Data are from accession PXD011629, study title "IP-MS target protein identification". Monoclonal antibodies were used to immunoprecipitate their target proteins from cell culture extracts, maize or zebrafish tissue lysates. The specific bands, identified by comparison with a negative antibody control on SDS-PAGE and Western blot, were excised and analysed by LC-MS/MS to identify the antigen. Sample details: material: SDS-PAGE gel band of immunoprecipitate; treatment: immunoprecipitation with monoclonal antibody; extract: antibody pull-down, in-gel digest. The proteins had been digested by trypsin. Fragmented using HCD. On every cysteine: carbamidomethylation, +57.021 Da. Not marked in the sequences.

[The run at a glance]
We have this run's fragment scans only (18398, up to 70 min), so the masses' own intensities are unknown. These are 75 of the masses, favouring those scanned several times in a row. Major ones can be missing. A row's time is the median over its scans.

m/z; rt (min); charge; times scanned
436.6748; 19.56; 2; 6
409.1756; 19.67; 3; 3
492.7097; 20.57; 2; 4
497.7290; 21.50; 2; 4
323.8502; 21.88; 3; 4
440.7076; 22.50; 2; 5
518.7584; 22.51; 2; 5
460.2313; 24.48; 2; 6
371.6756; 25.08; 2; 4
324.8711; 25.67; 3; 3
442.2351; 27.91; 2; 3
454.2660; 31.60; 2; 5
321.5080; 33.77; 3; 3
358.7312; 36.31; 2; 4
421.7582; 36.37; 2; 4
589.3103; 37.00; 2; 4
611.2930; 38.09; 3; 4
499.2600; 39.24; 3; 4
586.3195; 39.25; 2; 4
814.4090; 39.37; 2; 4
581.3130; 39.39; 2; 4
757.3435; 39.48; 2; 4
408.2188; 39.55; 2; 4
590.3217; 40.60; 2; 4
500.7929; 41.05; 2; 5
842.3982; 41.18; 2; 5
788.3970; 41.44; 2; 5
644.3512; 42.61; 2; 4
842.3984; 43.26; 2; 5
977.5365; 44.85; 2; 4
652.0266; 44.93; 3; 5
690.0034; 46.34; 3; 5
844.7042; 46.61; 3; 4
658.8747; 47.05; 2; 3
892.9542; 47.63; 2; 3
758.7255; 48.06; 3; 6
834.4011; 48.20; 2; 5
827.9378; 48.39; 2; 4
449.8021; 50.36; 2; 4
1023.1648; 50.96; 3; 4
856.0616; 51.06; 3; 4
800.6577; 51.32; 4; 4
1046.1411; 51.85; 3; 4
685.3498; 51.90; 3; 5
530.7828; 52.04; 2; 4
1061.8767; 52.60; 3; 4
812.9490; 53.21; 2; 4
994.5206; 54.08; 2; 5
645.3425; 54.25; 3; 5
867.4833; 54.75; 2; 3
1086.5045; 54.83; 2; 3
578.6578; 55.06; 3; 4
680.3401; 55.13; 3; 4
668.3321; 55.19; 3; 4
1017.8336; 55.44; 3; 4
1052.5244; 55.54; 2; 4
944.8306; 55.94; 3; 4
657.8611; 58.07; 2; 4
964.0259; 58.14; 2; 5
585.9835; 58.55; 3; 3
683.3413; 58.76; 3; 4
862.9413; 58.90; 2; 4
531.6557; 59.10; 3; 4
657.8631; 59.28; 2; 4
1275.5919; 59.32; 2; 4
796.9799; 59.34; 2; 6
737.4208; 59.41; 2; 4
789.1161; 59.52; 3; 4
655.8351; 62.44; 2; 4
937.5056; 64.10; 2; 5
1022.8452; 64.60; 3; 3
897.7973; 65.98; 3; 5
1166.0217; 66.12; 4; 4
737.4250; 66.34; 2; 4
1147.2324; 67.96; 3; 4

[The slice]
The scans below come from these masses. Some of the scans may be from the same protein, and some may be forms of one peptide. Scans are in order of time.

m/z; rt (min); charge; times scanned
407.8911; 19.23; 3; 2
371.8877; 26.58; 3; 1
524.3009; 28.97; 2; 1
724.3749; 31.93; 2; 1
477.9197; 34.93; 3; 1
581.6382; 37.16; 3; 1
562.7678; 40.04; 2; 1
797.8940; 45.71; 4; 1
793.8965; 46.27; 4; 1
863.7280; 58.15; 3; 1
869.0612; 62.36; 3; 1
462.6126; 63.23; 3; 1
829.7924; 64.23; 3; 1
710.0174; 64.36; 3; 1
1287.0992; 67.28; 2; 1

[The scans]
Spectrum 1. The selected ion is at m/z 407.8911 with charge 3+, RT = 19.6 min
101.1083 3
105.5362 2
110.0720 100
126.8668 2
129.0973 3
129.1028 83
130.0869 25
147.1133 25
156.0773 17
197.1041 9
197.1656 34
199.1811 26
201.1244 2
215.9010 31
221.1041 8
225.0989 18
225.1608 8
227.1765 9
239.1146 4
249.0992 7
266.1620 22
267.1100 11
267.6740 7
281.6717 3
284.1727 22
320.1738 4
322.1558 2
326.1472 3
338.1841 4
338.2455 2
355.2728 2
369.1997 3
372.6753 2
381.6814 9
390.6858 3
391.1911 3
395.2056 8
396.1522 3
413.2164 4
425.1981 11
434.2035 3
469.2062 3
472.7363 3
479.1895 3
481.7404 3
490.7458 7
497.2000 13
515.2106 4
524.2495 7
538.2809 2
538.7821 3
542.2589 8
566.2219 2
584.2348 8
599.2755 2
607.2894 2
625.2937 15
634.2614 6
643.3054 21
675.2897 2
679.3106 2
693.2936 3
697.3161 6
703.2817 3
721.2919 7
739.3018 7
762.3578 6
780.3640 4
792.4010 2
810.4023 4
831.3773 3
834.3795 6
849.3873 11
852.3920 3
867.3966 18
Explained peaks: 147.1133 is y1 | 284.1727 is y2 | 413.2164 is y3 | 542.2589 is y4 | 643.3054 is y5 | 322.1558 is y5^2 | 780.3640 is y6 | 390.6858 is y6^2 | 867.3966 is y7 | 434.2035 is y7^2 | 490.7458 is y8^2 | 355.2728 is b3 | 538.2809 is b9^2 | 129.1028 is y1-18 | 130.0869 is y1-17 | 266.1620 is y2-18 | 395.2056 is y3-18 | 524.2495 is y4-18 | 625.2937 is y5-18 | 762.3578 is y6-18 | 381.6814 is y6-18^2 | 849.3873 is y7-18 | 425.1981 is y7-18^2 | 481.7404 is y8-18^2 | 538.7821 is y9-17^2 | 225.1608 is b2-17 | 338.2455 is b3-17 | 281.6717 is b5-17^2 | 101.1083 is a1 | 197.1041 is SH-28 internal | 199.1811 is IL-28 internal | 201.1244 is LS internal | 221.1041 is HT-18 internal | 225.0989 is SH internal | 227.1765 is IL internal | 239.1146 is HT internal | 249.0992 is EH-18 internal | 267.1100 is EH internal | 320.1738 is LSH-18 internal | 326.1472 is SHT internal | 338.1841 is LSH internal | 396.1522 is EEH internal | 497.2000 is HTEE internal | 110.0720 is imm H
First choice: KILSHTEEHK
Reliability: firm, 99%
Alternatives: none
From: Very-long-chain (3R)-3-hydroxyacyl-CoA dehydratase 2 (HACD2, Q6Y1H2, Homo sapiens)

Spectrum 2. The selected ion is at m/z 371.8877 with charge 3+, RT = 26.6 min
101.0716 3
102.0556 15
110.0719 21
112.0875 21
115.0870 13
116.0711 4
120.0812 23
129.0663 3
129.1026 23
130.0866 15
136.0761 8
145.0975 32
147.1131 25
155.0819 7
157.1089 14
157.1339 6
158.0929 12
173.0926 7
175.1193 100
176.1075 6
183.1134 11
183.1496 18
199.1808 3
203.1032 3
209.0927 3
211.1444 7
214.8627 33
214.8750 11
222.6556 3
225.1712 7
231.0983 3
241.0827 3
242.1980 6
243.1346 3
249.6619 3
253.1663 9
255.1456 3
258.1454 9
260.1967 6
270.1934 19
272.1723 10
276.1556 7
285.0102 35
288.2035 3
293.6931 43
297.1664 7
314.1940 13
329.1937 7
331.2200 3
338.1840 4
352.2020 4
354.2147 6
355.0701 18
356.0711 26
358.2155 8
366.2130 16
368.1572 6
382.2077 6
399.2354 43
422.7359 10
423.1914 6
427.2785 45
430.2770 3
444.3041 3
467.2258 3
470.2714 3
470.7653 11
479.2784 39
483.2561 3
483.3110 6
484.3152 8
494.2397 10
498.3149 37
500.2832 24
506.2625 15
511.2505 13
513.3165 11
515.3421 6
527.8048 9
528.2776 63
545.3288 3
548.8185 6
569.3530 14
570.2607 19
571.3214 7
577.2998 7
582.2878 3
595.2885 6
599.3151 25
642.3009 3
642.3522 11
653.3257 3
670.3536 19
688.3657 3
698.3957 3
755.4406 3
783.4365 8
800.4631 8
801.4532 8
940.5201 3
Explained peaks: 175.1193 is y1 | 331.2200 is y2 | 444.3041 is y3 | 222.6556 is y3^2 | 515.3421 is y4 | 293.6931 is y5^2 | 358.2155 is y6^2 | 422.7359 is y7^2 | 479.2784 is y8^2 | 270.1934 is b2 | 399.2354 is b3 | 528.2776 is b4 | 599.3151 is b5 | 670.3536 is b6 | 783.4365 is b7 | 470.2714 is b8^2 | 157.1089 is y1-18 | 158.0929 is y1-17 | 314.1940 is y2-17 | 427.2785 is y3-17 | 498.3149 is y4-17 | 249.6619 is y4-17^2 | 569.3530 is y5-17 | 698.3957 is y6-17 | 940.5201 is y8-17 | 470.7653 is y8-17^2 | 253.1663 is b2-17 | 382.2077 is b3-17 | 511.2505 is b4-17 | 582.2878 is b5-17 | 653.3257 is b6-17 | 242.1980 is a2 | 500.2832 is a4 | 571.3214 is a5 | 755.4406 is a7 | 366.2130 is prec-17^3 | 243.1346 is LE internal | 102.0556 is imm E | 112.0875 is imm R-17
First choice: RLEEAALRR
Reliability: firm, 99%
Alternatives: none
From: PAT complex subunit CCDC47 (CCDC47, Q96A33, Homo sapiens)

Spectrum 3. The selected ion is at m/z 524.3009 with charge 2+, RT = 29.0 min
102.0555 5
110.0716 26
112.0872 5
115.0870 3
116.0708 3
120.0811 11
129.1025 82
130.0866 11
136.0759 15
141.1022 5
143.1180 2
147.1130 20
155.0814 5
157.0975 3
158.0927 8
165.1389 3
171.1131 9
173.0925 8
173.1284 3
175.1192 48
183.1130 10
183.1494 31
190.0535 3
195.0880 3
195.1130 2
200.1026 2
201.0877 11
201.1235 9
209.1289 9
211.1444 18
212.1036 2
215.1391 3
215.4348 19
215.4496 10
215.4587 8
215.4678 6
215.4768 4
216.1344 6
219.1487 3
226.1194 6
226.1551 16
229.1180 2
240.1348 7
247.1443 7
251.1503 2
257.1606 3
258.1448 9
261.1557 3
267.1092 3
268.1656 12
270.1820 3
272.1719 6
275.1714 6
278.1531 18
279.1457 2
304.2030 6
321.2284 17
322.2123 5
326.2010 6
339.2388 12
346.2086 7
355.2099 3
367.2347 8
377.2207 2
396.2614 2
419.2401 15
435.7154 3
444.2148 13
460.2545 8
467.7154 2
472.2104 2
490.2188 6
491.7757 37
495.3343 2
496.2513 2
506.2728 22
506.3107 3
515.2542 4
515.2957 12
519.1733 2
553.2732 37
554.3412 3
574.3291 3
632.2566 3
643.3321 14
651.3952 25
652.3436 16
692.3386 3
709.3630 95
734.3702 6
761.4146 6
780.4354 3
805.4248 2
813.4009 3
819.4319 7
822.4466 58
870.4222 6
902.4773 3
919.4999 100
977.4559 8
Explained peaks: 175.1192 is y1 | 496.2513 is y4 | 553.2732 is y5 | 652.3436 is y6 | 709.3630 is y7 | 822.4466 is y8 | 919.4999 is y9 | 460.2545 is y9^2 | 226.1551 is b2 | 339.2388 is b3 | 396.2614 is b4 | 495.3343 is b5 | 158.0927 is y1-17 | 692.3386 is y7-17 | 805.4248 is y8-17 | 902.4773 is y9-17 | 209.1289 is b2-17 | 321.2284 is b3-18 | 322.2123 is b3-17 | 268.1656 is b6-17^2 | 515.2957 is prec-18^2 | 129.1025 is GV-28 internal | 143.1180 is LG-28 internal | 157.0975 is GV internal | 171.1131 is LG internal | 183.1494 is PL-28 internal | 211.1444 is PL internal | 270.1820 is LGV internal | 367.2347 is PLGV internal | 112.0872 is imm R-17 | 136.0759 is imm Y
First choice: KPLGVGYSAR
Reliability: firm, 99%
Alternatives: none
From: Exonuclease 3'-5' domain-containing protein 2 (EXD2, Q9NVH0, Homo sapiens)

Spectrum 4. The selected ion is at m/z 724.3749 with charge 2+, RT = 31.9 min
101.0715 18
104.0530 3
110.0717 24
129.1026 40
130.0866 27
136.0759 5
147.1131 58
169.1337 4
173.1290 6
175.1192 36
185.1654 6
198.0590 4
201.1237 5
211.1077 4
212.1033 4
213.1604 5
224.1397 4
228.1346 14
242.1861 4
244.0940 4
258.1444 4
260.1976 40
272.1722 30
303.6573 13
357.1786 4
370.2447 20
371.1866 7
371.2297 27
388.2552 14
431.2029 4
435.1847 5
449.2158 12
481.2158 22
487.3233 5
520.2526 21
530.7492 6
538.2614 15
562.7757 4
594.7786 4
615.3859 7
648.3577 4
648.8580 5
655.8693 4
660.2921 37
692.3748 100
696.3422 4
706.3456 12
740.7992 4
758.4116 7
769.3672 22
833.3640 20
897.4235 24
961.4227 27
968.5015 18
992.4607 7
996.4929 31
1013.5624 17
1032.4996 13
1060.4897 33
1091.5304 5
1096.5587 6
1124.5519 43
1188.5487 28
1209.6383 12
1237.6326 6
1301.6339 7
Explained peaks: 147.1131 is y1 | 260.1976 is y2 | 388.2552 is y3 | 487.3233 is y4 | 615.3859 is y5 | 1013.5624 is y9 | 435.1847 is b3 | 833.3640 is b7 | 961.4227 is b8 | 481.2158 is b8^2 | 1060.4897 is b9 | 530.7492 is b9^2 | 1188.5487 is b10 | 594.7786 is b10^2 | 1301.6339 is b11 | 129.1026 is y1-18 | 130.0866 is y1-17 | 242.1861 is y2-18 | 370.2447 is y3-18 | 371.2297 is y3-17 | 371.1866 is b3-64 | 769.3672 is b7-64 | 897.4235 is b8-64 | 996.4929 is b9-64 | 1124.5519 is b10-64 | 1237.6326 is b11-64 | 1032.4996 is a9 | 692.3748 is prec-64^2 | 101.0715 is imm Q | 104.0530 is imm M
First choice: M[Oxidation]MRPVSDQVQIK
Reliability: tentative, 60%
Alternatives: MM[Oxidation]RPVSDQVQIK (speculative, 35%)
These differ only in where the modification sits.
From: PAT complex subunit CCDC47 (CCDC47, Q96A33, Homo sapiens)

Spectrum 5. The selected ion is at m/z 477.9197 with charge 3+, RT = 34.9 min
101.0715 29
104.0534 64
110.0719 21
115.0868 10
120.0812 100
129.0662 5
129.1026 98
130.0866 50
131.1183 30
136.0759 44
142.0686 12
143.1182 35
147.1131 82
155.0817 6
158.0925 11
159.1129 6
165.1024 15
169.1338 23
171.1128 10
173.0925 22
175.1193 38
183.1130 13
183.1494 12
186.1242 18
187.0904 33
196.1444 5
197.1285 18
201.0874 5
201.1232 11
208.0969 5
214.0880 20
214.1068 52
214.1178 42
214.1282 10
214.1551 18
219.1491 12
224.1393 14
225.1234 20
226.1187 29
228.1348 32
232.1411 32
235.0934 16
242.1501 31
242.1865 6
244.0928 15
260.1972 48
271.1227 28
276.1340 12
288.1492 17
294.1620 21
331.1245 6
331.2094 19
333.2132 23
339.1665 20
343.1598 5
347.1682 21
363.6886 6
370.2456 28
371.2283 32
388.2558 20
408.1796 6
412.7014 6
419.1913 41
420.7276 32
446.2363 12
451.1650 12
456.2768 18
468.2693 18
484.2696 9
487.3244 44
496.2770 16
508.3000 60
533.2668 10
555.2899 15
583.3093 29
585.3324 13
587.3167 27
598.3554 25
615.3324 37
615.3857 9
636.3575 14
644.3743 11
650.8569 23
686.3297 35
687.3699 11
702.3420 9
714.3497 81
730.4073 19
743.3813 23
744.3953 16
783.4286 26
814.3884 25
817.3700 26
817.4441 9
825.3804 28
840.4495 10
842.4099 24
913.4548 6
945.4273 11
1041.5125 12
Explained peaks: 147.1131 is y1 | 260.1972 is y2 | 388.2558 is y3 | 487.3244 is y4 | 615.3857 is y5 | 730.4073 is y6 | 817.4441 is y7 | 585.3324 is y10^2 | 650.8569 is y11^2 | 419.1913 is b3 | 702.3420 is b6 | 817.3700 is b7 | 945.4273 is b8 | 129.1026 is y1-18 | 130.0866 is y1-17 | 242.1865 is y2-18 | 370.2456 is y3-18 | 371.2283 is y3-17 | 598.3554 is y5-17 | 343.1598 is b6-17^2 | 235.0934 is a2 | 331.1245 is SDQ internal | 484.2696 is MRPV internal | 101.0715 is imm Q | 104.0534 is imm M
First choice: MMRPVSDQVQIK
Reliability: firm, 99%
Alternatives: none
From: PAT complex subunit CCDC47 (CCDC47, Q96A33, Homo sapiens)

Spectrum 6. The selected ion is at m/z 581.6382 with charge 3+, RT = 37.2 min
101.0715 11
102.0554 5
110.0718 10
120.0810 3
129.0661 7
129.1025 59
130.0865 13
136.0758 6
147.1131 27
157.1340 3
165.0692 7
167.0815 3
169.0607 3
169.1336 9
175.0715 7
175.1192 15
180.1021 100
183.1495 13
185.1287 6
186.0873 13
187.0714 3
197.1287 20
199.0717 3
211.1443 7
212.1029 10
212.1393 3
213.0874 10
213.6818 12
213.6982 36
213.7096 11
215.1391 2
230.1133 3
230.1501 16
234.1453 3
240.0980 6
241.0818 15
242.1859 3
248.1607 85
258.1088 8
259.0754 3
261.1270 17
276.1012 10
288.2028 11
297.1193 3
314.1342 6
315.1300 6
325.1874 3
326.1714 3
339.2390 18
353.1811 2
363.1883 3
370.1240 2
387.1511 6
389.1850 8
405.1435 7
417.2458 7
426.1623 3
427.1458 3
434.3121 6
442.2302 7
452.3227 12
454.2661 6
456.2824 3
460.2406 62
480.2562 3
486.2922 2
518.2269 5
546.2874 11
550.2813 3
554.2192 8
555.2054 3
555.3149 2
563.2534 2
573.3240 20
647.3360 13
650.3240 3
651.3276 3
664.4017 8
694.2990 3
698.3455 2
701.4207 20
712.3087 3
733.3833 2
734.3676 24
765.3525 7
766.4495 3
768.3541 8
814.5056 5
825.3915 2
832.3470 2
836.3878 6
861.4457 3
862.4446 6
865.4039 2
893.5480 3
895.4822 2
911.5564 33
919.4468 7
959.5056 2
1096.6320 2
Explained peaks: 147.1131 is y1 | 248.1607 is y2 | 363.1883 is y3 | 460.2406 is y4 | 573.3240 is y5 | 701.4207 is y6 | 814.5056 is y7 | 911.5564 is y8 | 456.2824 is y8^2 | 1096.6320 is y10 | 261.1270 is b2 | 389.1850 is b3 | 518.2269 is b4 | 832.3470 is b7 | 129.1025 is y1-18 | 130.0865 is y1-17 | 230.1501 is y2-18 | 442.2302 is y4-18 | 555.3149 is y5-18 | 893.5480 is y8-18 | 733.3833 is y13-17^2 | 197.1287 is b2-64 | 325.1874 is b3-64 | 768.3541 is b7-64 | 865.4039 is b8-64 | 297.1193 is EGQ-18 internal | 314.1342 is PDT internal | 315.1300 is EGQ internal | 326.1714 is LPD internal | 339.2390 is PLK internal | 387.1511 is QEE internal | 405.1435 is M[Oxidation]QE internal | 452.3227 is PLKL internal | 454.2661 is KLPD internal | 664.4017 is PLKLPD internal | 101.0715 is imm Q | 102.0554 is imm E
First choice: IM[Oxidation]QEEGQPLKLPDTK
Reliability: firm, 99%
Alternatives: none
From: PAT complex subunit CCDC47 (CCDC47, Q96A33, Homo sapiens)

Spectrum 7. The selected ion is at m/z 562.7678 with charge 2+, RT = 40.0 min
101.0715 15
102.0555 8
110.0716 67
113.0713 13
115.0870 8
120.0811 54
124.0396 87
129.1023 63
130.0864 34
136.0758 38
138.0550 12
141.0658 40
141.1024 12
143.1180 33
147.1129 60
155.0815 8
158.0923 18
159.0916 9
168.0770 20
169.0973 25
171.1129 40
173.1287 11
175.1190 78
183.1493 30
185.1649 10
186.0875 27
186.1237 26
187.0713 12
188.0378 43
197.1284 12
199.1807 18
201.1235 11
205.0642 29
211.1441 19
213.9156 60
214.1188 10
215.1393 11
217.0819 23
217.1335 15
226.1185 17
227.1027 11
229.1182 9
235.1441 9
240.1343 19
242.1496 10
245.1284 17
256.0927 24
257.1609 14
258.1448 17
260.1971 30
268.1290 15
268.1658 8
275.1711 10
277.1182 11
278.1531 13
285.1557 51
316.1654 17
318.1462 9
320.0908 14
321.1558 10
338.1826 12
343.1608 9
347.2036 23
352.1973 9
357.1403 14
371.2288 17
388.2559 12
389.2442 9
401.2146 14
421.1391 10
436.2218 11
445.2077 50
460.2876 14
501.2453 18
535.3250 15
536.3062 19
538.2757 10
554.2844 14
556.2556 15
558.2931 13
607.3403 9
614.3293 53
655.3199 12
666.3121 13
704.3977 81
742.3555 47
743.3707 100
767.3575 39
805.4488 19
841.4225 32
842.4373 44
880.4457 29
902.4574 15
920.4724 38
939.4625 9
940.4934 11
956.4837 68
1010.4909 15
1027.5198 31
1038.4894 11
Explained peaks: 147.1129 is y1 | 260.1971 is y2 | 389.2442 is y3 | 536.3062 is y4 | 607.3403 is y5 | 704.3977 is y6 | 805.4488 is y7 | 920.4724 is y8 | 205.0642 is b2 | 320.0908 is b3 | 421.1391 is b4 | 129.1023 is y1-18 | 130.0864 is y1-17 | 371.2288 is y3-18 | 902.4574 is y8-18 | 141.0658 is b2-64 | 256.0927 is b3-64 | 357.1403 is b4-64 | 102.0555 is imm E | 120.0811 is imm F
First choice: GM[Oxidation]DTPAFELK
Reliability: firm, 99%
Alternatives: none
From: Histidine--tRNA ligase, mitochondrial (HARS2, P49590, Homo sapiens)

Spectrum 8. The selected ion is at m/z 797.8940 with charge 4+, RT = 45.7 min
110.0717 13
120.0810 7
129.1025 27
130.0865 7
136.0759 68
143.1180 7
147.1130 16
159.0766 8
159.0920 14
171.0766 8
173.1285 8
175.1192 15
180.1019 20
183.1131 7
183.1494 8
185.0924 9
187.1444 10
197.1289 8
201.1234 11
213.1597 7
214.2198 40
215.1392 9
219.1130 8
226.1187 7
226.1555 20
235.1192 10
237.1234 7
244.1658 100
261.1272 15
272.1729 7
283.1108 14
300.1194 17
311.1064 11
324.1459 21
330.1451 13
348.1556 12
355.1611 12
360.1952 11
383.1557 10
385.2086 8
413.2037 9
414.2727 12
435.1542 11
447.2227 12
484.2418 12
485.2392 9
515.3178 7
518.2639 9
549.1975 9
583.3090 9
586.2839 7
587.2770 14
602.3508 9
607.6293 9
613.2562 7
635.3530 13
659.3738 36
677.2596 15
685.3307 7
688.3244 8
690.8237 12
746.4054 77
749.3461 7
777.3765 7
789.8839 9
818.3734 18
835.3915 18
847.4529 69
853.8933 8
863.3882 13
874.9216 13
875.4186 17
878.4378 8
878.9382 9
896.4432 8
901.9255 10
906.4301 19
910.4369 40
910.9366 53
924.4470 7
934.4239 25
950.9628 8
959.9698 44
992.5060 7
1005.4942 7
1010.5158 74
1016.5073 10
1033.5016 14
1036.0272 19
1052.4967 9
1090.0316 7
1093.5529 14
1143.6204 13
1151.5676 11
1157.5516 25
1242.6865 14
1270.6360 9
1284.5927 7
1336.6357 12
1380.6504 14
Explained peaks: 147.1130 is y1 | 244.1658 is y2 | 414.2727 is y4 | 515.3178 is y5 | 602.3508 is y6 | 659.3738 is y7 | 746.4054 is y8 | 847.4529 is y9 | 1010.5158 is y10 | 1157.5516 is y11 | 1270.6360 is y12 | 878.4378 is y17^2 | 159.0766 is b2 | 435.1542 is b4 | 549.1975 is b5 | 677.2596 is b6 | 1336.6357 is b12 | 818.3734 is b15^2 | 874.9216 is b16^2 | 910.4369 is b17^2 | 959.9698 is b18^2 | 1016.5073 is b19^2 | 1090.0316 is b20^2 | 129.1025 is y1-18 | 130.0865 is y1-17 | 226.1555 is y2-18 | 992.5060 is y10-18 | 1093.5529 is y11-64 | 613.2562 is b6-64 | 901.9255 is b17-17^2 | 950.9628 is b18-18^2 | 185.0924 is PS internal | 213.1597 is VI internal | 226.1187 is QP internal | 235.1192 is PH internal | 261.1272 is IM[Oxidation] internal | 283.1108 is M[Oxidation]Y-28 internal | 300.1194 is PSD internal | 311.1064 is M[Oxidation]Y internal | 360.1952 is VIM[Oxidation] internal | 413.2037 is LPSD internal | 484.2418 is PSDIA internal | 583.3090 is PSDIAV internal | 110.0717 is imm H | 136.0759 is imm Y | 875.4186 is b16^2 M+1 | 878.9382 is y17^2 M+1 | 910.9366 is b17^2 M+1
First choice: ASM[Oxidation]ENQPHSKPLPSDIAVIM[Oxidation]YTSGSTGLPK
Reliability: firm, 99%
Alternatives: none
From: Fatty acid CoA ligase Acsl3 (ACSL3, O95573, Homo sapiens)

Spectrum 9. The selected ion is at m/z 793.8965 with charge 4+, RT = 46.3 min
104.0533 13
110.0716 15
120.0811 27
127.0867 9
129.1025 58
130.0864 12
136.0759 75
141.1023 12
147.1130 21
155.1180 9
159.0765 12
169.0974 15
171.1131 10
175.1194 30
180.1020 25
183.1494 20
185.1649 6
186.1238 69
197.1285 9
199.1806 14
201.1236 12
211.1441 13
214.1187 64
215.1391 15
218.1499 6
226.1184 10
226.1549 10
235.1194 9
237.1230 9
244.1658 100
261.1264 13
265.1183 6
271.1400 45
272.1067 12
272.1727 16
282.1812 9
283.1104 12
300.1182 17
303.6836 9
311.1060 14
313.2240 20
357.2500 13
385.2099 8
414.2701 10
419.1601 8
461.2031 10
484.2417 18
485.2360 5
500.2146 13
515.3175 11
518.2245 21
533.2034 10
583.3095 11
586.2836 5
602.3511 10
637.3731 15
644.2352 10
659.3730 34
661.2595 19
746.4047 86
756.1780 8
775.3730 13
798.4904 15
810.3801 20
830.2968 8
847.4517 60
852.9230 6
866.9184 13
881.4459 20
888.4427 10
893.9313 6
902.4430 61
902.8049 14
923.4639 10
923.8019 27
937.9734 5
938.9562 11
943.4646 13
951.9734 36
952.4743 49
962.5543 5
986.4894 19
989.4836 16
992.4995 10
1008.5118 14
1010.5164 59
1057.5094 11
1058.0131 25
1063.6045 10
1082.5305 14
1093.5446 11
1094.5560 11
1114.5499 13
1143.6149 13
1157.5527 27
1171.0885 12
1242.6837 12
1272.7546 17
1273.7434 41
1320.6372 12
Compared with scan 8, the neutral mass is about 15.99 Da lighter. Shared peaks include scan 8's y4, y5, y6, y7, y8, y9, y10 and y11. Shifted by that mass, divided by the ion's charge: scan 8's b4 to 419.1601, b5 to 533.2034, b6 to 661.2595, b12 to 1320.6372, b15^2 to 810.3801.
Explained peaks: 147.1130 is y1 | 244.1658 is y2 | 357.2500 is y3 | 414.2701 is y4 | 515.3175 is y5 | 602.3511 is y6 | 659.3730 is y7 | 746.4047 is y8 | 847.4517 is y9 | 1010.5164 is y10 | 1157.5527 is y11 | 159.0765 is b2 | 419.1601 is b4 | 533.2034 is b5 | 661.2595 is b6 | 1320.6372 is b12 | 810.3801 is b15^2 | 866.9184 is b16^2 | 902.4430 is b17^2 | 951.9734 is b18^2 | 1008.5118 is b19^2 | 129.1025 is y1-18 | 130.0864 is y1-17 | 226.1549 is y2-18 | 992.4995 is y10-18 | 272.1067 is b3-18 | 644.2352 is b6-17 | 893.9313 is b17-17^2 | 943.4646 is b18-17^2 | 171.1131 is AV internal | 183.1494 is PL-28 internal | 211.1441 is PL internal | 226.1184 is QP internal | 235.1194 is PH internal | 237.1230 is YT-28 internal | 261.1264 is IM[Oxidation] internal | 265.1183 is YT internal | 283.1104 is M[Oxidation]Y-28 internal | 300.1182 is PSD internal | 311.1060 is M[Oxidation]Y internal | 484.2417 is PSDIA internal | 583.3095 is PSDIAV internal | 104.0533 is imm M | 110.0716 is imm H | 136.0759 is imm Y | 952.4743 is b18^2 M+1
First choice: ASMENQPHSKPLPSDIAVIM[Oxidation]YTSGSTGLPK
Reliability: firm, 99%
Alternatives: none
From: Fatty acid CoA ligase Acsl3 (ACSL3, O95573, Homo sapiens)

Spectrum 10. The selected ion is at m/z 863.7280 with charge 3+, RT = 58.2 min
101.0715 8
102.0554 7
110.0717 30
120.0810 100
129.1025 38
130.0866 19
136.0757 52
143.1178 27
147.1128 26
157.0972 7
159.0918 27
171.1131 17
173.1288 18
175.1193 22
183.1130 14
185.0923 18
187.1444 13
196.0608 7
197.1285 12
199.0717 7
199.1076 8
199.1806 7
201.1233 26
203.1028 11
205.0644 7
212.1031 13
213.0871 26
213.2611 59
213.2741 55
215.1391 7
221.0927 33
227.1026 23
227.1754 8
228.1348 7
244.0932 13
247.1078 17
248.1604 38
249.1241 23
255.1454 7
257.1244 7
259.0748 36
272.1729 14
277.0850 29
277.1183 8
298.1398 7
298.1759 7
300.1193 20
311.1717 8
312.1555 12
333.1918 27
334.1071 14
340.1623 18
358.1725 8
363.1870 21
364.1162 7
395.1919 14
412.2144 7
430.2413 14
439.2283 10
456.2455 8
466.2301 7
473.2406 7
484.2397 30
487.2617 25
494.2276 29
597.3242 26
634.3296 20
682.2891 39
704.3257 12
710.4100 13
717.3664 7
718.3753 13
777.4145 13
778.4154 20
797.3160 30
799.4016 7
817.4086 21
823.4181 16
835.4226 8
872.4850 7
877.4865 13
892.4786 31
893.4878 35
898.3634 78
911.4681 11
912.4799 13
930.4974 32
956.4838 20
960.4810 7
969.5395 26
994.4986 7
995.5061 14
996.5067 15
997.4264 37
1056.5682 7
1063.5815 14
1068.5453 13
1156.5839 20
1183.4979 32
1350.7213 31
Explained peaks: 147.1128 is y1 | 248.1604 is y2 | 363.1870 is y3 | 494.2276 is y4 | 682.2891 is y6 | 797.3160 is y7 | 898.3634 is y8 | 997.4264 is y9 | 1183.4979 is y11 | 221.0927 is b2 | 817.4086 is b8 | 930.4974 is b9 | 129.1025 is y1-18 | 130.0866 is y1-17 | 799.4016 is b8-18 | 912.4799 is b9-18 | 300.1193 is PDS internal | 334.1071 is EM[Oxidation]G internal | 364.1162 is SEM[Oxidation] internal | 484.2397 is PDSLA internal | 597.3242 is PDSLAI internal | 102.0554 is imm E | 136.0757 is imm Y
First choice: YGLPDSLAILSEM[Oxidation]GEVTDGMMDTK
Reliability: firm, 98%
Alternatives: none
From: PAT complex subunit CCDC47 (CCDC47, Q96A33, Homo sapiens)

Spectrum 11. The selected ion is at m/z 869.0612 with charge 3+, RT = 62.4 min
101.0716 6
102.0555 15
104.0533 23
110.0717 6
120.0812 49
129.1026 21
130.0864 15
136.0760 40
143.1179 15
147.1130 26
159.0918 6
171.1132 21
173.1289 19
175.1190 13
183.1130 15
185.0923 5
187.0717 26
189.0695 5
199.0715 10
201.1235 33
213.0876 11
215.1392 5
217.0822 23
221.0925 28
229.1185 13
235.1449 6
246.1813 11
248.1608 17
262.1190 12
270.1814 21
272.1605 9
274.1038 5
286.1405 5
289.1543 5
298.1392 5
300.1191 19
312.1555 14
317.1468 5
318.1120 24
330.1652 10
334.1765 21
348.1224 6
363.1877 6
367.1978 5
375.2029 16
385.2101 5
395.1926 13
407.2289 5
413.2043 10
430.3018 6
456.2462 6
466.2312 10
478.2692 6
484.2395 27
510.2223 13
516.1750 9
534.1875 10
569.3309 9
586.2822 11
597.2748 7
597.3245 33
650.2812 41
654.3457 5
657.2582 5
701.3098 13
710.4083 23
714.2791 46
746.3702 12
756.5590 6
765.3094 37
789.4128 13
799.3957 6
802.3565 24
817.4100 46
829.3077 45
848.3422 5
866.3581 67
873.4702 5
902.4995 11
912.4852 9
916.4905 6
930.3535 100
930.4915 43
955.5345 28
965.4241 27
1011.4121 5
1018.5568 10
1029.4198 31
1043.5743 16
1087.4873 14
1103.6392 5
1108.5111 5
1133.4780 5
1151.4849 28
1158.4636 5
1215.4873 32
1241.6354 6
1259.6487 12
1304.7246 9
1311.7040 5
Relative to scan 10, the neutral mass is about 16.00 Da heavier. The peaks in common include that scan's b2, b8, b9, y1, y2 and y3. Shifted by that mass: scan 10's y4 to 510.2223.
Explained peaks: 147.1130 is y1 | 248.1608 is y2 | 363.1877 is y3 | 510.2223 is y4 | 657.2582 is y5 | 714.2791 is y6 | 829.3077 is y7 | 930.3535 is y8 | 1029.4198 is y9 | 1158.4636 is y10 | 1215.4873 is y11 | 221.0925 is b2 | 334.1765 is b3 | 746.3702 is b7 | 817.4100 is b8 | 930.4915 is b9 | 1043.5743 is b10 | 1259.6487 is b12 | 129.1026 is y1-18 | 130.0864 is y1-17 | 650.2812 is y6-64 | 765.3094 is y7-64 | 866.3581 is y8-64 | 965.4241 is y9-64 | 1011.4121 is y9-18 | 1151.4849 is y11-64 | 799.3957 is b8-18 | 912.4852 is b9-18 | 1241.6354 is b12-18 | 789.4128 is a8 | 902.4995 is a9 | 272.1605 is SLA internal | 274.1038 is TDG internal | 286.1405 is GEV internal | 300.1191 is PDS internal | 312.1555 is LSE-18 internal | 318.1120 is EMG internal | 330.1652 is LSE internal | 348.1224 is SEM internal | 413.2043 is LPDS internal | 484.2395 is PDSLA internal | 597.3245 is PDSLAI internal | 102.0555 is imm E | 104.0533 is imm M | 136.0760 is imm Y
First choice: YGLPDSLAILSEMGEVTDGM[Oxidation]M[Oxidation]DTK
Reliability: firm, 99%
Alternatives: none
From: PAT complex subunit CCDC47 (CCDC47, Q96A33, Homo sapiens)

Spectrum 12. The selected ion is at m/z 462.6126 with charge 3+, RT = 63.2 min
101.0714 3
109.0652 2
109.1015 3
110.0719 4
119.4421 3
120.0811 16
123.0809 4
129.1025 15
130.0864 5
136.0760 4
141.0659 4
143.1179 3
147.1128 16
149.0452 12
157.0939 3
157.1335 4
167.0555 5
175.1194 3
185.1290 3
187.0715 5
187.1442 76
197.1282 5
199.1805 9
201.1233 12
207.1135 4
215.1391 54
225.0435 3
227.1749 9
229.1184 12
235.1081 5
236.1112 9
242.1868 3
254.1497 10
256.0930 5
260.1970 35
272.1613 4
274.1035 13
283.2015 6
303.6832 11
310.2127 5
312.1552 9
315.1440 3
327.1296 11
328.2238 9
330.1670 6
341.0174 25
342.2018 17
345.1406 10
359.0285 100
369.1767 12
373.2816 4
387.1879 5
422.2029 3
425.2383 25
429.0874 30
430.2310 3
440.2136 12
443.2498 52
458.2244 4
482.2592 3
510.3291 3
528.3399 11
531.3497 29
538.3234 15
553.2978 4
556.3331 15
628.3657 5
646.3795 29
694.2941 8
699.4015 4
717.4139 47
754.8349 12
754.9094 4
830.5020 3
Explained peaks: 147.1128 is y1 | 260.1970 is y2 | 373.2816 is y3 | 187.1442 is y3^2 | 531.3497 is y5 | 646.3795 is y6 | 717.4139 is y7 | 830.5020 is y8 | 215.1391 is b2 | 328.2238 is b3 | 443.2498 is b4 | 556.3331 is b5 | 129.1025 is y1-18 | 130.0864 is y1-17 | 242.1868 is y2-18 | 628.3657 is y6-18 | 699.4015 is y7-18 | 197.1282 is b2-18 | 310.2127 is b3-18 | 425.2383 is b4-18 | 538.3234 is b5-18 | 528.3399 is a5 | 157.1335 is LA-28 internal | 185.1290 is LA internal | 187.0715 is AD internal | 199.1805 is LL-28 internal | 201.1233 is LD-28 internal | 227.1749 is LL internal | 229.1184 is LD internal | 254.1497 is GTI-18 internal | 256.0930 is DGT-18 internal | 272.1613 is GTI internal | 274.1035 is DGT internal | 342.2018 is LLD internal | 345.1406 is ADGT internal | 387.1879 is DGTI internal
First choice: TLLDILADGTILK
Reliability: firm, 99%
Alternatives: none
From: Exonuclease 3'-5' domain-containing protein 2 (EXD2, Q9NVH0, Homo sapiens)

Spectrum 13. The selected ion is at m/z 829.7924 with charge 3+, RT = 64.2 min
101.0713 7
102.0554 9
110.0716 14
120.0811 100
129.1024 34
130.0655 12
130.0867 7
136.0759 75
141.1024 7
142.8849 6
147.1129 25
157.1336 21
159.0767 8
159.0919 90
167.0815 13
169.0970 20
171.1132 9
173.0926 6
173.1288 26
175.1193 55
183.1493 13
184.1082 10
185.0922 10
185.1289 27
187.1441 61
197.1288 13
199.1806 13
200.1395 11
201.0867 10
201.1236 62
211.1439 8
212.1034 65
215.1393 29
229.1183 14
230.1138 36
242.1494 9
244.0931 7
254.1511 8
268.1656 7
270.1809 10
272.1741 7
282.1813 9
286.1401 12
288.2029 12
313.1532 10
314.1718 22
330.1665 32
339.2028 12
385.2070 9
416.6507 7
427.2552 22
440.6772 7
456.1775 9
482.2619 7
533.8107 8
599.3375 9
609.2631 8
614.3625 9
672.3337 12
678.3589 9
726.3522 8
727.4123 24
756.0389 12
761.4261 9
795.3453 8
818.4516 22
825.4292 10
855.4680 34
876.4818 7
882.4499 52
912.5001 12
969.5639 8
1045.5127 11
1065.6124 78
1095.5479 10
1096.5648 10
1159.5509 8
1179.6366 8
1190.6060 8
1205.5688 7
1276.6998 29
Explained peaks: 175.1193 is y1 | 288.2029 is y2 | 727.4123 is y5 | 855.4680 is y6 | 1065.6124 is y8 | 1179.6366 is y9 | 1276.6998 is y10 | 185.1289 is b2 | 314.1718 is b3 | 427.2552 is b4 | 912.5001 is b8 | 157.1336 is a2 | 339.2028 is PLQ internal | 101.0713 is imm Q | 102.0554 is imm E | 136.0759 is imm Y | 159.0919 is imm W
First choice: IAEIIKEDLWPNPLQYYLLR
Reliability: firm, 99%
Alternatives: none
From: Testis-specific Y-encoded-like protein 1 (TSPYL1, Q9H0U9, Homo sapiens)

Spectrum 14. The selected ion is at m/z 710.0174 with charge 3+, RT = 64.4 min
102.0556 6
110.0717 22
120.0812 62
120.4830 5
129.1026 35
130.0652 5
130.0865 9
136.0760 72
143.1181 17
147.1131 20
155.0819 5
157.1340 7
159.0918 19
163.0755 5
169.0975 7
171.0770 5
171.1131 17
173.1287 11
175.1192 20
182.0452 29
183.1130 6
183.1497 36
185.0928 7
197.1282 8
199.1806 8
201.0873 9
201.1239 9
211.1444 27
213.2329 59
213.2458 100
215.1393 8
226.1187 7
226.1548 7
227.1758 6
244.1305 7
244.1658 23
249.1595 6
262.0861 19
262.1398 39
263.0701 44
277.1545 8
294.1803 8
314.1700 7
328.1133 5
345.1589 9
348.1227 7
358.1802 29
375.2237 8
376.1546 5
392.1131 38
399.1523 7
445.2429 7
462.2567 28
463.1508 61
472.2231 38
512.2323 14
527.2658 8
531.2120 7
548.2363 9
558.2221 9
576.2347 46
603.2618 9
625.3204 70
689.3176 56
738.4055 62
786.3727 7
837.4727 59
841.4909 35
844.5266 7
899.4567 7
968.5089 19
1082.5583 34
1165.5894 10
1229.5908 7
Explained peaks: 147.1131 is y1 | 262.1398 is y2 | 375.2237 is y3 | 462.2567 is y4 | 625.3204 is y5 | 738.4055 is y6 | 837.4727 is y7 | 968.5089 is y8 | 1082.5583 is y9 | 1229.5908 is y10 | 263.0701 is b2 | 392.1131 is b3 | 463.1508 is b4 | 576.2347 is b5 | 689.3176 is b6 | 786.3727 is b7 | 899.4567 is b8 | 129.1026 is y1-18 | 130.0865 is y1-17 | 244.1305 is y2-18 | 1165.5894 is y10-64 | 328.1133 is b3-64 | 399.1523 is b4-64 | 512.2323 is b5-64 | 558.2221 is b5-18 | 548.2363 is a5 | 173.1287 is SI-28 internal | 183.1130 is SI-18 internal | 183.1497 is LP-28 internal | 199.1806 is LL-28 internal | 201.0873 is EA internal | 201.1239 is SI internal | 211.1444 is LP internal | 227.1758 is LL internal | 249.1595 is IY-28 internal | 262.0861 is M[Oxidation]N internal | 277.1545 is IY internal | 314.1700 is EAL internal | 345.1589 is NMV internal | 348.1227 is M[Oxidation]EA internal | 358.1802 is PLM[Oxidation] internal | 472.2231 is PLM[Oxidation]N internal | 603.2618 is PLM[Oxidation]NM internal | 102.0556 is imm E | 136.0760 is imm Y
First choice: DM[Oxidation]EALLPLM[Oxidation]NMVIYSIDK
Reliability: firm, 99%
Alternatives: none
From: PAT complex subunit CCDC47 (CCDC47, Q96A33, Homo sapiens)

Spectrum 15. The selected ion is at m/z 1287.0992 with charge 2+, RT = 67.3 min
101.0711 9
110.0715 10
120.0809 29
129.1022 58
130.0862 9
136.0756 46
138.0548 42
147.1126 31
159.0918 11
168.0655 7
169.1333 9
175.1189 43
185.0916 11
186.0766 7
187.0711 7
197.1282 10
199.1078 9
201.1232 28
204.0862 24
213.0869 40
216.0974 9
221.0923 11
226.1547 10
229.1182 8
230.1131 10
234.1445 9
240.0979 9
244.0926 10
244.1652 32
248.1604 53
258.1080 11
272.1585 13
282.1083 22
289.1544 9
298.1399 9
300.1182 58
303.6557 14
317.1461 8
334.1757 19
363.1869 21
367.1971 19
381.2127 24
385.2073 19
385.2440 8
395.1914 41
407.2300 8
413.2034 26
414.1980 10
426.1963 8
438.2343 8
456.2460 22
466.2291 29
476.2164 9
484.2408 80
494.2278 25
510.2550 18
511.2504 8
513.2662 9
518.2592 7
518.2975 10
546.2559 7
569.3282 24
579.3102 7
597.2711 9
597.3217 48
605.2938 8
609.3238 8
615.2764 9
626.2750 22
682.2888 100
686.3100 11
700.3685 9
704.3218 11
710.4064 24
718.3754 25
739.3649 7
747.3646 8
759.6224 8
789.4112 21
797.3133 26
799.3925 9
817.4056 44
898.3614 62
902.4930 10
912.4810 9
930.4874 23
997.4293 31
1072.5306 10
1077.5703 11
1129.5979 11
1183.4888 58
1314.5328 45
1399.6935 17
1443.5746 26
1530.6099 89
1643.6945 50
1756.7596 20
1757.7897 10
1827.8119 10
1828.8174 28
Compared with scan 10, this peptide measures about 15.98 Da lighter. Shared peaks include scan 10's y2, y3, y4, y6, y7, y8, y9 and y11.
Explained peaks: 147.1126 is y1 | 248.1604 is y2 | 363.1869 is y3 | 494.2278 is y4 | 682.2888 is y6 | 797.3133 is y7 | 898.3614 is y8 | 997.4293 is y9 | 1183.4888 is y11 | 1314.5328 is y12 | 1443.5746 is y13 | 1530.6099 is y14 | 1643.6945 is y15 | 1756.7596 is y16 | 1827.8119 is y17 | 221.0923 is b2 | 334.1757 is b3 | 546.2559 is b5 | 817.4056 is b8 | 930.4874 is b9 | 129.1022 is y1-18 | 130.0862 is y1-17 | 476.2164 is y4-18 | 615.2764 is b6-18 | 799.3925 is b8-18 | 912.4810 is b9-18 | 518.2592 is a5 | 789.4112 is a8 | 902.4930 is a9 | 272.1585 is SLA internal | 282.1083 is PDS-18 internal | 300.1182 is PDS internal | 385.2440 is SLAI internal | 413.2034 is LPDS internal | 484.2408 is PDSLA internal | 597.3217 is PDSLAI internal | 136.0756 is imm Y
First choice: YGLPDSLAILSEMGEVTDGMMDTK
Reliability: firm, 99%
Alternatives: none
From: PAT complex subunit CCDC47 (CCDC47, Q96A33, Homo sapiens)

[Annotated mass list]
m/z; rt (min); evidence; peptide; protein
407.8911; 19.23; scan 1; KILSHTEEHK; HACD2
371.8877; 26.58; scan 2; RLEEAALRR; CCDC47
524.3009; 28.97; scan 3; KPLGVGYSAR; EXD2
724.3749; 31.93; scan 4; M[Oxidation]MRPVSDQVQIK (site uncertain); CCDC47
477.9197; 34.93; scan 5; MMRPVSDQVQIK; CCDC47
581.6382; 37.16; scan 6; IM[Oxidation]QEEGQPLKLPDTK; CCDC47
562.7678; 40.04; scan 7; GM[Oxidation]DTPAFELK; HARS2
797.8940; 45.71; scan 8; ASM[Oxidation]ENQPHSKPLPSDIAVIM[Oxidation]YTSGSTGLPK; ACSL3
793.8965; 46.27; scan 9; ASMENQPHSKPLPSDIAVIM[Oxidation]YTSGSTGLPK; ACSL3
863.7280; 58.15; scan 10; YGLPDSLAILSEM[Oxidation]GEVTDGMMDTK; CCDC47
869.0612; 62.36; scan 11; YGLPDSLAILSEMGEVTDGM[Oxidation]M[Oxidation]DTK; CCDC47
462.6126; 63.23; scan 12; TLLDILADGTILK; EXD2
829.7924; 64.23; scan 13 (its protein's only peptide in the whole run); IAEIIKEDLWPNPLQYYLLR; TSPYL1 (rests on one peptide)
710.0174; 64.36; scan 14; DM[Oxidation]EALLPLM[Oxidation]NMVIYSIDK; CCDC47
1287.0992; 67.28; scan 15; YGLPDSLAILSEMGEVTDGMMDTK; CCDC47

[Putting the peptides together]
- Scans 2, 4, 5, 6, 10, 11, 14 and 15: 5 peptides of PAT complex subunit CCDC47 (CCDC47, Q96A33, Homo sapiens). These scans cover residues 237-248, 293-316, 342-356, 375-392 and 455-463 of its 483 residues.
- Scans 3 and 12: 2 peptides of Exonuclease 3'-5' domain-containing protein 2 (EXD2, Q9NVH0, Homo sapiens). These scans cover residues 151-163 and 341-350 of its 621 residues.